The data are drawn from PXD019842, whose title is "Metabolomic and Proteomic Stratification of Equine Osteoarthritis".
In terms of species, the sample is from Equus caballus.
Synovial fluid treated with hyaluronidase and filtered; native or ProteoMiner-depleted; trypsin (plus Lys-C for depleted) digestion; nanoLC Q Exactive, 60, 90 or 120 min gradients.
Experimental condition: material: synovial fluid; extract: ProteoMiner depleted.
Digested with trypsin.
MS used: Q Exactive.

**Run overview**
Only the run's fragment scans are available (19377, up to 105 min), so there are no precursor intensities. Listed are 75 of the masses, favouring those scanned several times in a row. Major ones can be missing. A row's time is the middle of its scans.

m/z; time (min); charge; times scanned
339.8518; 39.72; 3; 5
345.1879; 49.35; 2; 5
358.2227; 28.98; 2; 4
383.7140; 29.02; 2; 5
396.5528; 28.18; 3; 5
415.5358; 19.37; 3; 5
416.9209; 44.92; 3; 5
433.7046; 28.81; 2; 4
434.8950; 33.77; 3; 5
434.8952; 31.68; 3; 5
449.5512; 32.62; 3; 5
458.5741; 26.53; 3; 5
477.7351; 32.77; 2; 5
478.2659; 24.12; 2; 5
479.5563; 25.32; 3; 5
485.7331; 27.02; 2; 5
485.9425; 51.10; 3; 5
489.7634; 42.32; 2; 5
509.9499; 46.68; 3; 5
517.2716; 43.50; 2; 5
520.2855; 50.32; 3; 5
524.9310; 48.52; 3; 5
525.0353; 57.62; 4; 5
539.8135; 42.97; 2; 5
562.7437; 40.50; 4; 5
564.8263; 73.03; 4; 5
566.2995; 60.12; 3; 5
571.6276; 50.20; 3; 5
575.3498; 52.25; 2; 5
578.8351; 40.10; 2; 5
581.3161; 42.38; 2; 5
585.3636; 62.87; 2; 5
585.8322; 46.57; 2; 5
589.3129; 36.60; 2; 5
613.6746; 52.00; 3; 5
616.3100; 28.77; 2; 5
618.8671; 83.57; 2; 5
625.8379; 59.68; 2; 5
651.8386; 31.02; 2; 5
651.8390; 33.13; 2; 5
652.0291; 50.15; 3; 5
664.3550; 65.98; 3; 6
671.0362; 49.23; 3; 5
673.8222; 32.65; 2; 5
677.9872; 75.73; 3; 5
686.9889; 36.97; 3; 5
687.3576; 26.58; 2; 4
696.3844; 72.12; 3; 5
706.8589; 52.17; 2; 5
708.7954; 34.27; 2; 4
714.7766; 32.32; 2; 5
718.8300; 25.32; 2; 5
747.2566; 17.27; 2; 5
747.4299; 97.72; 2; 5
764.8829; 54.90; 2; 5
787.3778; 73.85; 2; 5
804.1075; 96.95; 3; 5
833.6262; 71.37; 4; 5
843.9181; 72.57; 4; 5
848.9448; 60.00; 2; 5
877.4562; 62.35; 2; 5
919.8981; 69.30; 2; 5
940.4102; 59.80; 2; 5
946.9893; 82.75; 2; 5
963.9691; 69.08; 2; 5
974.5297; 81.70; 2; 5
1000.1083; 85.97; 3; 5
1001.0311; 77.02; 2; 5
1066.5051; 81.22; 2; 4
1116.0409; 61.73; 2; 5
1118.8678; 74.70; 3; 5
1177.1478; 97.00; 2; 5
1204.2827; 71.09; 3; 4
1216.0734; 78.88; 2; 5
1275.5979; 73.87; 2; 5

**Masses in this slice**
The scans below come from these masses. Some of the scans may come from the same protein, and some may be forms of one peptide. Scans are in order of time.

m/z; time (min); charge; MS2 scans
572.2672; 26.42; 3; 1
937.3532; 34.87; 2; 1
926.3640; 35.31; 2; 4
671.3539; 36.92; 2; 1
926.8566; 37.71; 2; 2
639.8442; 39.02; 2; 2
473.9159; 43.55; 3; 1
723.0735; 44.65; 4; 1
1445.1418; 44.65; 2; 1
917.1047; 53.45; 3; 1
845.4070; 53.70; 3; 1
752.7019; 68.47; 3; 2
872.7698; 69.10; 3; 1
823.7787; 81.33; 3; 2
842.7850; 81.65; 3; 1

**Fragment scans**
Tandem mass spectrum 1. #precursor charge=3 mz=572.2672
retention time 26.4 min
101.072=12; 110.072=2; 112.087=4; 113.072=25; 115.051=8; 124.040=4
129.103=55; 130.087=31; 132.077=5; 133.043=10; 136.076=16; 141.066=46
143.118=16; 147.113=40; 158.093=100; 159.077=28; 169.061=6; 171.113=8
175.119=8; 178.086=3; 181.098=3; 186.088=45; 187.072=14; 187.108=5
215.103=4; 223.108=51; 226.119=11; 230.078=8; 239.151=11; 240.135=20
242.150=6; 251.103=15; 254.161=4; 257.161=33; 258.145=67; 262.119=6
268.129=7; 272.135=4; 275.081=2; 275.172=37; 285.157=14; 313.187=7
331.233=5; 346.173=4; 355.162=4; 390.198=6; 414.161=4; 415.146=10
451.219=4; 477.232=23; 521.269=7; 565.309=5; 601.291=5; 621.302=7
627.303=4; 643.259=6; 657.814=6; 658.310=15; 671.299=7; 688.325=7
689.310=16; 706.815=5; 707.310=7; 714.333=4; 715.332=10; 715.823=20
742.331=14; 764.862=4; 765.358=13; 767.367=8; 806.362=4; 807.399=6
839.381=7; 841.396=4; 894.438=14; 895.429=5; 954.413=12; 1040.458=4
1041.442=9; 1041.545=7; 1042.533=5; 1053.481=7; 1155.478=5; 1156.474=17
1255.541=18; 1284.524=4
Interpretation: NAVDNC[Carbamidomethyl]PRVPN[Deamidated]SDQK (almost certain, 98%)
Source protein: Cartilage oligomeric matrix protein (COMP, F6U3D3)
Fragment ions:
Imm-Q	101.072
Imm-R-NH3	112.087
y1-H2O	129.103
y1-NH3	130.087
Imm-C(cam)	133.043
int. AV-CO	143.118
y1	147.113
a2	158.093
b2-NH3	169.061
int. AV	171.113
b2	186.088
int. VD-CO	187.108
int. VD	215.103
int. DN	230.078
int. PR	254.161
a3	257.161
y2-NH3	258.145
b3-NH3	268.129
int. NC[Carbamidomethyl]	275.081
y2	275.172
b3	285.157
y3	390.198
int. PN[Deamidated]SD	415.146
y4	477.232
y9²⁺	521.269
int. PRVPN[Deamidated]	565.309
y10²⁺	601.291
y11²⁺	658.310
y6-H2O	671.299
y6	689.310
y12-H2O²⁺	706.815
y12-NH3²⁺	707.310
y12²⁺	715.823
y13²⁺	765.358
y9	1041.545

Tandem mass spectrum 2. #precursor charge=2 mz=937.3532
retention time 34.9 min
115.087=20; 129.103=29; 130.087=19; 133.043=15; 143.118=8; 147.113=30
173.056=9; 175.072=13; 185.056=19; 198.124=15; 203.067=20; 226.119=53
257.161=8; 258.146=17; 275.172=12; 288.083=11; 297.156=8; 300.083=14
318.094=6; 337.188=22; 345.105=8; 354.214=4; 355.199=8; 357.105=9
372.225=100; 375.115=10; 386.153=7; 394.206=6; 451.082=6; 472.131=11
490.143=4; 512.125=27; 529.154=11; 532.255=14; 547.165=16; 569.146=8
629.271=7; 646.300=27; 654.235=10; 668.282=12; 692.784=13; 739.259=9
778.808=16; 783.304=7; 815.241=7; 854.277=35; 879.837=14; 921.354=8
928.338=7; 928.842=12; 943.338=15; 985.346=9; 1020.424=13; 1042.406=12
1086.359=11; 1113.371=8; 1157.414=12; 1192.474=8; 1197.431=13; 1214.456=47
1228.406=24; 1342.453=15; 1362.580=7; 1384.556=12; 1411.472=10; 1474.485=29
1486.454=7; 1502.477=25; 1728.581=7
Interpretation: DSDGDGIGDVC[Carbamidomethyl]DNC[Carbamidomethyl]PQK and a sodium ion in place of a proton (+21.982 Da), position not fixed by the fragments (highly likely, 90%)
Source protein: Cartilage oligomeric matrix protein (COMP, F6U3D3)
Fragment ions:
y1-H2O	129.103
y1-NH3	130.087
Imm-C(cam)	133.043
y1	147.113
int. DG	173.056
a2	175.072
b2-H2O	185.056
int. PQ-CO	198.124
b2	203.067
int. PQ	226.119
y2-H2O	257.161
y2-NH3	258.146
y2	275.172
b3-H2O	300.083
b3	318.094
y3-H2O	354.214
y3-NH3	355.199
b4-H2O	357.105
y3	372.225
b4	375.115
int. C[Carbamidomethyl]PQ	386.153
b5	512.125
y4	532.255
b6	569.146
y5-NH3	629.271
y5	646.300
b8	739.259
y14²⁺	778.808
b9	854.277
y16²⁺	879.837
y7	921.354
p-NH3²⁺	928.842
y8	1020.424
b11	1113.371
y10	1192.474
b12	1228.406
b13	1342.453
y12	1362.580
a14	1474.485
b14	1502.477

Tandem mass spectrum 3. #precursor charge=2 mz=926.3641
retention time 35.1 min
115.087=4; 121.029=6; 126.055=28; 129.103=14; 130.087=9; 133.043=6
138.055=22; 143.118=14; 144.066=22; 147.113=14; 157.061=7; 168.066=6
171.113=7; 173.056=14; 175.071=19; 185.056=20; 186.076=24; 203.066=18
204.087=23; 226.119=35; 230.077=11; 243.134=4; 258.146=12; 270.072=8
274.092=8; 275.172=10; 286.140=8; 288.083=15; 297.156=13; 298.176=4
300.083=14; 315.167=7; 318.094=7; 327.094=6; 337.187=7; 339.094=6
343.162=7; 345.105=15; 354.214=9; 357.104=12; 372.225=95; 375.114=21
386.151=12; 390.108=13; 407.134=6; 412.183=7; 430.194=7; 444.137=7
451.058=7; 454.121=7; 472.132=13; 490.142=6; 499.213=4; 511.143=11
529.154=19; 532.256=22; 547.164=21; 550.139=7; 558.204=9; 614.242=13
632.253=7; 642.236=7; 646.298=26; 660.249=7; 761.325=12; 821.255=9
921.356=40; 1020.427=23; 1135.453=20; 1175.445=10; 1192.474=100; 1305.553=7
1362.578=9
Relative to scan 2, this peptide measures about 21.98 Da lighter. The peaks in common include scan 2's y2, y3, y4, y5, y7, y8, y10 and y12. Shifted by that mass: that scan's b5 to 490.142, b6 to 547.164.
Interpretation: DSDGDGIGDVC[Carbamidomethyl]DNC[Carbamidomethyl]PQK (almost certain, 99%)
Source protein: Cartilage oligomeric matrix protein (COMP, F6U3D3)
Fragment ions:
y1-H2O	129.103
y1-NH3	130.087
Imm-C(cam)	133.043
int. GI-CO	143.118
y1	147.113
int. GI	171.113
int. DG	173.056
a2	175.071
b2-H2O	185.056
b2	203.066
int. PQ	226.119
int. DN	230.077
y2-NH3	258.146
y2	275.172
int. DGI	286.140
int. DGD	288.083
b3-H2O	300.083
b3	318.094
int. GDGI	343.162
int. DGDG	345.105
y3-H2O	354.214
b4-H2O	357.104
y3	372.225
b4	375.114
int. C[Carbamidomethyl]PQ	386.151
int. C[Carbamidomethyl]DN	390.108
b5-H2O	472.132
b5	490.142
b6-H2O	529.154
y4	532.256
b6	547.164
int. C[Carbamidomethyl]DNC[Carbamidomethyl]	550.139
a7	632.253
b7-H2O	642.236
y5	646.298
b7	660.249
y6	761.325
y7	921.356
y8	1020.427
y9	1135.453
y10-NH3	1175.445
y10	1192.474
y11	1305.553
y12	1362.578

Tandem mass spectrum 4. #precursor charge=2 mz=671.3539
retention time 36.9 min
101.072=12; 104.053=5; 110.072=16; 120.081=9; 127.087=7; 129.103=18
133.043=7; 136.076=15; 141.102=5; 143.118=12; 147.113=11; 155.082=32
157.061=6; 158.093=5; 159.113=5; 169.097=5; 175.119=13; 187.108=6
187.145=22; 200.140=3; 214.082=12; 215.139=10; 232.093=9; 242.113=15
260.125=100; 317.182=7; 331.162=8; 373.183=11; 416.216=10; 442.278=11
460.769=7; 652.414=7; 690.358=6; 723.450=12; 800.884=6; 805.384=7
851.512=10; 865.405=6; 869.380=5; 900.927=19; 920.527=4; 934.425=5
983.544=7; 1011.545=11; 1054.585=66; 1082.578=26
Interpretation: VSVRPLAQC[Carbamidomethyl]APGS (almost certain, 99%)
Source protein: Cartilage oligomeric matrix protein (COMP, F6U3D3)
Fragment ions:
Imm-Q	101.072
Imm-C(cam)	133.043
a2	159.113
b2-H2O	169.097
b2	187.108
y3-H2O	242.113
y3	260.125
y4	331.162
b4	442.278
b6	652.414
b7	723.450
b8	851.512
a9	983.544
b9	1011.545
a10	1054.585
b10	1082.578

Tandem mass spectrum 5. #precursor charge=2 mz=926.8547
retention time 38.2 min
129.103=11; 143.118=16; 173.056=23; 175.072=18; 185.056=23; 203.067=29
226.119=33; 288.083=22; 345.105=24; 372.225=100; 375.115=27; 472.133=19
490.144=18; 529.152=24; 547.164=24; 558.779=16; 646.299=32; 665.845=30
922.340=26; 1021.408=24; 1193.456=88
Compared with scan 3, the neutral mass is about 0.98 Da heavier. Shared peaks include that scan's b2, b4, b5, b6 and y3. Shifted by that mass: that scan's y7 to 922.340, y8 to 1021.408, y10 to 1193.456.
Interpretation: DSDGDGIGDVC[Carbamidomethyl]DN[Deamidated]C[Carbamidomethyl]PQK (more likely than not, 65%)
Source protein: Cartilage oligomeric matrix protein (COMP, F6U3D3), if the peptide is right
Fragment ions:
y1-H2O	129.103
int. DG	173.056
a2	175.072
b2-H2O	185.056
b2	203.067
int. PQ	226.119
int. DGD	288.083
int. DGDG	345.105
y3	372.225
b4	375.115
b5-H2O	472.133
b5	490.144
b6-H2O	529.152
b6	547.164
y7	922.340
y8	1021.408
y10	1193.456

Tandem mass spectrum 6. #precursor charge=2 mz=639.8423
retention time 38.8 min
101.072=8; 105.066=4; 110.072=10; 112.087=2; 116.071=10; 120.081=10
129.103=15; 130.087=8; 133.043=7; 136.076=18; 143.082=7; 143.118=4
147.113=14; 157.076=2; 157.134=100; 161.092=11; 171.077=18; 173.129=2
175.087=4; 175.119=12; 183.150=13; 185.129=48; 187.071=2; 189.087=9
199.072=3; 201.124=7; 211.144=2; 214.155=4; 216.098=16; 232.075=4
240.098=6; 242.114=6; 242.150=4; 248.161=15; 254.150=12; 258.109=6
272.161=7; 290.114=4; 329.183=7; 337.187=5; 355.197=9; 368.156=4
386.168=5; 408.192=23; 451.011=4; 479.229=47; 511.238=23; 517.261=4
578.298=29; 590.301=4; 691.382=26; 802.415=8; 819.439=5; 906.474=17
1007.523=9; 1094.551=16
Interpretation: ALSTSQLVAC[Carbamidomethyl]TK (almost certain, 99%)
Source protein: Talin 1 (TLN1, A0A9L0T6A2)
Fragment ions:
Imm-Q	101.072
y1-H2O	129.103
y1-NH3	130.087
Imm-C(cam)	133.043
y1	147.113
a2	157.134
int. ST-CO	161.092
int. ST-H2O	171.077
int. LS-CO	173.129
b2	185.129
int. ST	189.087
int. LS	201.124
int. QL-CO	214.155
int. SQ	216.098
int. AC[Carbamidomethyl]	232.075
int. QL	242.150
y2	248.161
b3-H2O	254.150
b3	272.161
int. SQL	329.183
y6-H2O²⁺	337.187
b4-H2O	355.197
y3	408.192
y4	479.229
y5	578.298
y6	691.382
y7-NH3	802.415
y7	819.439
y8	906.474
y9	1007.523
y10	1094.551

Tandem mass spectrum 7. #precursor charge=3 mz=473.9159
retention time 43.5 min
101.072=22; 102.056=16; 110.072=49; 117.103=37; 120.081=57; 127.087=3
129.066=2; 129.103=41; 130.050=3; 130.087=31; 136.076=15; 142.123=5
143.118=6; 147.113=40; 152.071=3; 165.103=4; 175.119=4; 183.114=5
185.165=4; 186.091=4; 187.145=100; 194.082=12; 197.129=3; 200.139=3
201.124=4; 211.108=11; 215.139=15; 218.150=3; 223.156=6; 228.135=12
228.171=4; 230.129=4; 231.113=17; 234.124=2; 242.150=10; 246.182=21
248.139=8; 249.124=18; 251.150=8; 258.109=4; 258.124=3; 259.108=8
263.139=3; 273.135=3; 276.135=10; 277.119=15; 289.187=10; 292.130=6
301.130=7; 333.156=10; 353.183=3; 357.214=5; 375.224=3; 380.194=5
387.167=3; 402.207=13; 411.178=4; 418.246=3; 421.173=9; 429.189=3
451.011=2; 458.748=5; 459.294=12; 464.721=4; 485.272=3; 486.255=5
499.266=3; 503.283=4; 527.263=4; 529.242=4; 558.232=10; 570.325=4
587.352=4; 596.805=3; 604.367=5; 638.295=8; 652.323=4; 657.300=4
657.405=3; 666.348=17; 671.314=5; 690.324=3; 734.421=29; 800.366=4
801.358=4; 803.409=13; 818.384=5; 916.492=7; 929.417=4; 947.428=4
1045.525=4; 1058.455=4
Interpretation: VQFELHYQEVK (almost certain, 99%)
Source protein: Inter-alpha-trypsin inhibitor heavy chain 2 (ITIH2, F7DAF6)
Fragment ions:
Imm-Q	101.072
Imm-E	102.056
Imm-H	110.072
Imm-F	120.081
y1-H2O	129.103
y1-NH3	130.087
Imm-Y	136.076
y1	147.113
a2	200.139
b2-NH3	211.108
b2	228.135
y2-H2O	228.171
y2	246.182
y3-H2O	357.214
y3	375.224
int. ELH	380.194
y6²⁺	402.207
int. YQE	421.173
int. HYQ	429.189
y7²⁺	458.748
y4-H2O	485.272
y4-NH3	486.255
y4	503.283
int. FELH	527.263
int. HYQE	558.232
y9²⁺	596.805
y10-NH3²⁺	652.323
y5	666.348
y6	803.409
y7	916.492

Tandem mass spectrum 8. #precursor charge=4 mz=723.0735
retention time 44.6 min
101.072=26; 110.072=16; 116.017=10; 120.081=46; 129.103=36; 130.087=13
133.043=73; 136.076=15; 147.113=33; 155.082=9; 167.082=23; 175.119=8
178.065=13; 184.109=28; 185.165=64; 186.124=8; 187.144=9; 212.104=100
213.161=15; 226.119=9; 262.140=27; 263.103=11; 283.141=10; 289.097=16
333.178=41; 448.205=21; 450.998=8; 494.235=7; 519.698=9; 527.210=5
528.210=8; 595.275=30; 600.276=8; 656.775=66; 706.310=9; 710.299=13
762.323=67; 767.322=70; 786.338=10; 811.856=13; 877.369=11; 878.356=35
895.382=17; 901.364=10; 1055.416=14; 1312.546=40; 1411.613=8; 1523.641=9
Interpretation: LVPNPGQEDADRDGVGDVC[Carbamidomethyl]QGDFDADK (highly likely, 90%)
Source protein: Cartilage oligomeric matrix protein (COMP, F6U3D3)
Fragment ions:
Imm-Q	101.072
Imm-F	120.081
y1-H2O	129.103
y1-NH3	130.087
Imm-C(cam)	133.043
y1	147.113
int. PG	155.082
int. PN-CO	184.109
a2	185.165
int. PN	212.104
b2	213.161
y2	262.140
int. DF	263.103
int. PGQ	283.141
int. C[Carbamidomethyl]Q	289.097
y3	333.178
y4	448.205
int. PNPGQ	494.235
y9-NH3²⁺	519.698
int. PGQED	527.210
y9²⁺	528.210
y5	595.275
y6	710.299
y7	767.322
y8-NH3	878.356
y8	895.382
y9	1055.416

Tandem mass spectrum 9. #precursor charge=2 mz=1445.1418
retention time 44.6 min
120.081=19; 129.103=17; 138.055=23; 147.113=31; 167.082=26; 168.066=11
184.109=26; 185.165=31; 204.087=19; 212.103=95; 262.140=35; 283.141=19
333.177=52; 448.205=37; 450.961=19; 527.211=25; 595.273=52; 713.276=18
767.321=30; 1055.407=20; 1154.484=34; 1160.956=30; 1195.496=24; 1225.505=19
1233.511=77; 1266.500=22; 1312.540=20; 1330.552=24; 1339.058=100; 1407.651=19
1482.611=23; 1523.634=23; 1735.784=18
Same neutral mass as scan 8, in a different charge state and at about the same time. Shared peaks include scan 8's y1, y2, y3, y4, y5, y7 and y9.
Interpretation: LVPNPGQEDADRDGVGDVC[Carbamidomethyl]QGDFDADK (highly likely, 90%)
Source protein: Cartilage oligomeric matrix protein (COMP, F6U3D3)
Fragment ions:
Imm-F	120.081
y1-H2O	129.103
y1	147.113
int. PN-CO	184.109
a2	185.165
int. PN	212.103
y2	262.140
int. PGQ	283.141
y3	333.177
y4	448.205
int. PGQED	527.211
y5	595.273
y7	767.321
y9	1055.407
y10	1154.484
y23²⁺	1233.511
y25-NH3²⁺	1330.552
y25²⁺	1339.058
b13	1407.651
y14	1482.611
b17	1735.784

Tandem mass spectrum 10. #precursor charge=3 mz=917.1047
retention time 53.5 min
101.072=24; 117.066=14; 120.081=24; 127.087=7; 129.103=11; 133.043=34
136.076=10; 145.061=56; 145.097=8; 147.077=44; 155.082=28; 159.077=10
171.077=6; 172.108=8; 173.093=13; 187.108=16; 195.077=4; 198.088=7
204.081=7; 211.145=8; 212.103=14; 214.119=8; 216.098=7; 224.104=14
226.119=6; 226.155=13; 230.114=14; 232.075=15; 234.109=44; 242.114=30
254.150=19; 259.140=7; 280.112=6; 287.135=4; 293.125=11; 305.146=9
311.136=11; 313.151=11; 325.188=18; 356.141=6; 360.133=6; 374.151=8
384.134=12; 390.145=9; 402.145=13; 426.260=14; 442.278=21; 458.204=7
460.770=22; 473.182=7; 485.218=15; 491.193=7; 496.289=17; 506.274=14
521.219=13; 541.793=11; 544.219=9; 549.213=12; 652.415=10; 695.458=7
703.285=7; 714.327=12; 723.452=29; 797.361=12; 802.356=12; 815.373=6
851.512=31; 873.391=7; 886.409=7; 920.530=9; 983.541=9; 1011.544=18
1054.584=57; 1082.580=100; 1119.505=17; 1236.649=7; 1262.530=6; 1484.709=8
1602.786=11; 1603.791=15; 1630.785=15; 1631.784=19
Against scan 4, this peptide measures about 1407.60 Da heavier. Shared peaks include scan 4's b2, b4, b6, b7, b8, b9 and b10.
Interpretation: VSVRPLAQC[Carbamidomethyl]APGSC[Carbamidomethyl]FPGVAC[Carbamidomethyl]TQTASGA (highly likely, 90%)
Source protein: Cartilage oligomeric matrix protein (COMP, F6U3D3)
Fragment ions:
Imm-Q	101.072
Imm-F	120.081
Imm-C(cam)	133.043
y2	147.077
b2	187.108
y3-H2O	216.098
int. PGS-H2O	224.104
int. APG	226.119
y3	234.109
int. PGS	242.114
int. PGV	254.150
y4-H2O	287.135
y4	305.146
int. APGS	313.151
int. PGVA	325.188
int. AQC[Carbamidomethyl]	360.133
int. C[Carbamidomethyl]TQ	390.145
int. PGSC[Carbamidomethyl]	402.145
b8²⁺	426.260
b4	442.278
int. PGVAC[Carbamidomethyl]	485.218
int. C[Carbamidomethyl]TQT	491.193
b9²⁺	506.274
b10²⁺	541.793
int. PGSC[Carbamidomethyl]F	549.213
b6	652.415
a7	695.458
b7	723.452
b8	851.512
a9	983.541
b9	1011.544
a10	1054.584
b10	1082.580
y12	1119.505
b12	1236.649
a15	1602.786
a15 13C	1603.791
b15	1630.785
b15 13C	1631.784

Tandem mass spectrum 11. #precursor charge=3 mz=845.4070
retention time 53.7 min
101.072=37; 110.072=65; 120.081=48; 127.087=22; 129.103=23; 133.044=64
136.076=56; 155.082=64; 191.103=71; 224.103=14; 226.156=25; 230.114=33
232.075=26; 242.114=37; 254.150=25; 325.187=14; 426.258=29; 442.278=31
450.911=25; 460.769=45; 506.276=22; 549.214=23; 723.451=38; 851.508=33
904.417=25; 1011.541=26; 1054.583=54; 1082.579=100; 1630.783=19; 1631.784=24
Relative to scan 10, this peptide measures about 215.09 Da lighter. The peaks in common include that scan's b4, b7, b8, b8²⁺, b9, b9²⁺, b10 and b15. Shifted by that mass: scan 10's y12 to 904.417 (y9 here).
Interpretation: VSVRPLAQC[Carbamidomethyl]APGSC[Carbamidomethyl]FPGVAC[Carbamidomethyl]TQTA (highly likely, 90%)
Source protein: Cartilage oligomeric matrix protein (COMP, F6U3D3)
Fragment ions:
Imm-Q	101.072
Imm-F	120.081
Imm-C(cam)	133.044
y2	191.103
int. PGS-H2O	224.103
int. PGS	242.114
int. PGV	254.150
int. PGVA	325.187
b8²⁺	426.258
b4	442.278
b9²⁺	506.276
int. PGSC[Carbamidomethyl]F	549.214
b7	723.451
b8	851.508
y9	904.417
b9	1011.541
a10	1054.583
b10	1082.579
b15	1630.783
b15 13C	1631.784

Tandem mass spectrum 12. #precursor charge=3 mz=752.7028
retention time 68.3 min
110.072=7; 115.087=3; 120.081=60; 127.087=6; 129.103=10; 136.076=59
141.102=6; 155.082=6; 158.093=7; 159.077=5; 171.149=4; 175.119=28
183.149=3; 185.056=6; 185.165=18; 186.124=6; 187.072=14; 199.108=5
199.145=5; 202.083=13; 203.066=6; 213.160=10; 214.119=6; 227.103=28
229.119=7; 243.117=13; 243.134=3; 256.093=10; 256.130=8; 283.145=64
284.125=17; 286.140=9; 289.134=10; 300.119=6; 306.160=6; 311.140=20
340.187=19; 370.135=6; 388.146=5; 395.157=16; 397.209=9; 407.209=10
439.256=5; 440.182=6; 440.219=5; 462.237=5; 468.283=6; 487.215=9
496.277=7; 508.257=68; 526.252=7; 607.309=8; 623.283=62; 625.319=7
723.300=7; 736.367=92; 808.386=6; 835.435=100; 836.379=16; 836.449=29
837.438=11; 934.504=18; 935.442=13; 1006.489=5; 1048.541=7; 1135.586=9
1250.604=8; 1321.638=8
Interpretation: FYEGPELVADSNVVLDTTMR (almost certain, 99%)
Source protein: Cartilage oligomeric matrix protein (COMP, F6U3D3)
Fragment ions:
Imm-F	120.081
int. GP-CO	127.087
Imm-Y	136.076
int. GP	155.082
y1-NH3	158.093
int. EG-CO	159.077
int. VV-CO	171.149
y1	175.119
int. DS-H2O	185.056
int. LV-CO	185.165
int. NV-CO	186.124
int. EG	187.072
int. PE-CO	199.108
int. VV	199.145
int. SN	202.083
int. DS	203.066
int. LV	213.160
int. NV	214.119
int. PE	227.103
int. LD	229.119
int. EL	243.134
a2	283.145
int. EGP	284.125
int. VAD	286.140
y2-NH3	289.134
y2	306.160
b2	311.140
int. PEL	340.187
int. ADSN	388.146
int. GPEL	397.209
y3	407.209
int. PELV	439.256
b3	440.182
y4	508.257
y5	623.283
int. PELVAD	625.319
b6	723.300
y6	736.367
a7	808.386
y7	835.435
b7	836.379
y8	934.504
b9	1006.489
y9	1048.541
y10	1135.586
y11	1250.604
y12	1321.638

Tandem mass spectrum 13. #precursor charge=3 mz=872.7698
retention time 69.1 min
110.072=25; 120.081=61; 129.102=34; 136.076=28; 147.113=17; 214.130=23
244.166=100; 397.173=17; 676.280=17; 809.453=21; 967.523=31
Interpretation: ERIPEALTGPPSDFGLFLSDDDPK (about even, 60%)
Source protein: Talin 1 (TLN1, A0A9L0T6A2), if the peptide is right
Fragment ions:
Imm-F	120.081
y1-H2O	129.102
y1	147.113
y2	244.166
int. PPSD	397.173
y6	676.280
b7	809.453
b9	967.523

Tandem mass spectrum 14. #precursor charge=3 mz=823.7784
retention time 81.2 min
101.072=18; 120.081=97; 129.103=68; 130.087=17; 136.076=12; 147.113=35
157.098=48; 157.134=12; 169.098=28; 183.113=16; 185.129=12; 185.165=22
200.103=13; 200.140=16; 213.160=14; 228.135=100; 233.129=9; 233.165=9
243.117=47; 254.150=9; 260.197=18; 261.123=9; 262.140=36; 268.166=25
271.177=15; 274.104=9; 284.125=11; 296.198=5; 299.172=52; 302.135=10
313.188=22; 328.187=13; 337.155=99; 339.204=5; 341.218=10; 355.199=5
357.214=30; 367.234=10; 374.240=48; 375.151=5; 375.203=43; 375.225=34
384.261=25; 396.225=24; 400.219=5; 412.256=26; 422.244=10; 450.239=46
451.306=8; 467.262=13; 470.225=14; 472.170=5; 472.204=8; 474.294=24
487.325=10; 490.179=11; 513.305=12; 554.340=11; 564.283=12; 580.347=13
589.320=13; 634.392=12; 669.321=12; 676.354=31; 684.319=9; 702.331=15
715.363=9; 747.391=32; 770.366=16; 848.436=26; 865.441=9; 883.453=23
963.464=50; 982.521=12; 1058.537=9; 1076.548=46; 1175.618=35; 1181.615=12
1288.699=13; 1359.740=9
Interpretation: GVAALTSDPAVQAIVLDTASDVLDK (almost certain, 99%)
Source protein: Talin 1 (TLN1, A0A9L0T6A2)
Fragment ions:
Imm-Q	101.072
a2	129.103
y1-NH3	130.087
y1	147.113
b2	157.098
int. AL-CO	157.134
int. PA	169.098
int. AL	185.129
int. IV-CO	185.165
int. QA	200.103
a3	200.140
int. IV	213.160
b3	228.135
y2	262.140
int. PAV	268.166
a4	271.177
int. ASD	274.104
int. DPA	284.125
b4	299.172
int. SDV	302.135
int. QAI	313.188
int. VLD	328.187
y3-H2O	357.214
int. DTAS	375.151
y3	375.225
a5	384.261
int. PAVQ	396.225
b5	412.256
int. PAVQA	467.262
y4	474.294
b6	513.305
int. PAVQAI	580.347
y5	589.320
y6	676.354
b8	715.363
y7	747.391
y8	848.436
b10-H2O	865.441
b10	883.453
y9	963.464
b11	982.521
y10-H2O	1058.537
y10	1076.548
y11	1175.618
b13	1181.615
y12	1288.699
y13	1359.740

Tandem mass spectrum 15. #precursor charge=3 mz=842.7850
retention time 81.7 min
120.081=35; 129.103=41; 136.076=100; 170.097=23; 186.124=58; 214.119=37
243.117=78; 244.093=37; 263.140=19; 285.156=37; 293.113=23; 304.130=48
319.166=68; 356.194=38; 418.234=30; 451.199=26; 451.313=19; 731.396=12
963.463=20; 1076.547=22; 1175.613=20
Interpretation: [Carbamidomethyl]-GVAALTSDPAVQAIVLDTASDVLDK (about even, 40%)
Source protein: Talin 1 (TLN1, A0A9L0T6A2), if the peptide is right
Fragment ions:
y1-H2O	129.103
a2	186.124
b2	214.119
b3	285.156
b4	356.194
y9	963.463
y10	1076.547
y11	1175.613

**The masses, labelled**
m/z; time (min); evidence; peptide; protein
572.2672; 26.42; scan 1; NAVDNC[Carbamidomethyl]PRVPN[Deamidated]SDQK; COMP
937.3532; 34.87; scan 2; DSDGDGIGDVC[Carbamidomethyl]DNC[Carbamidomethyl]PQK plus a sodium ion in place of a proton (+21.982 Da), site not determined; COMP
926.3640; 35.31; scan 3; DSDGDGIGDVC[Carbamidomethyl]DNC[Carbamidomethyl]PQK; COMP
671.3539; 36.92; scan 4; VSVRPLAQC[Carbamidomethyl]APGS; COMP
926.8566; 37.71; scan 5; DSDGDGIGDVC[Carbamidomethyl]DN[Deamidated]C[Carbamidomethyl]PQK (uncertain); COMP, if the peptide is right
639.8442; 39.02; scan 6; ALSTSQLVAC[Carbamidomethyl]TK; TLN1
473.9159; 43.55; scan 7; VQFELHYQEVK; ITIH2
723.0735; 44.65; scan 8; LVPNPGQEDADRDGVGDVC[Carbamidomethyl]QGDFDADK; COMP
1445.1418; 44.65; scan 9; LVPNPGQEDADRDGVGDVC[Carbamidomethyl]QGDFDADK; COMP
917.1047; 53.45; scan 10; VSVRPLAQC[Carbamidomethyl]APGSC[Carbamidomethyl]FPGVAC[Carbamidomethyl]TQTASGA; COMP
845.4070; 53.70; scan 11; VSVRPLAQC[Carbamidomethyl]APGSC[Carbamidomethyl]FPGVAC[Carbamidomethyl]TQTA; COMP
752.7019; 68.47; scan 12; FYEGPELVADSNVVLDTTMR; COMP
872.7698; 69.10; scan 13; ERIPEALTGPPSDFGLFLSDDDPK (uncertain); TLN1, if the peptide is right
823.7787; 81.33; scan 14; GVAALTSDPAVQAIVLDTASDVLDK; TLN1
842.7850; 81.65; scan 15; [Carbamidomethyl]-GVAALTSDPAVQAIVLDTASDVLDK (only a guess); TLN1, if the peptide is right

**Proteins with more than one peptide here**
- Scans 1, 2, 3, 4, 8, 9, 10, 11 and 12: 7 peptides of Cartilage oligomeric matrix protein (COMP, F6U3D3). These scans cover residues 87-113, 386-417, 490-516 and 703-722 of its 761 residues. Scan 5 may belong here too.
- Scans 6 and 14: 2 peptides of Talin 1 (TLN1, A0A9L0T6A2). These scans cover residues 710-721 and 1137-1161 of its 2644 residues. Scans 13 and 15 may belong here too.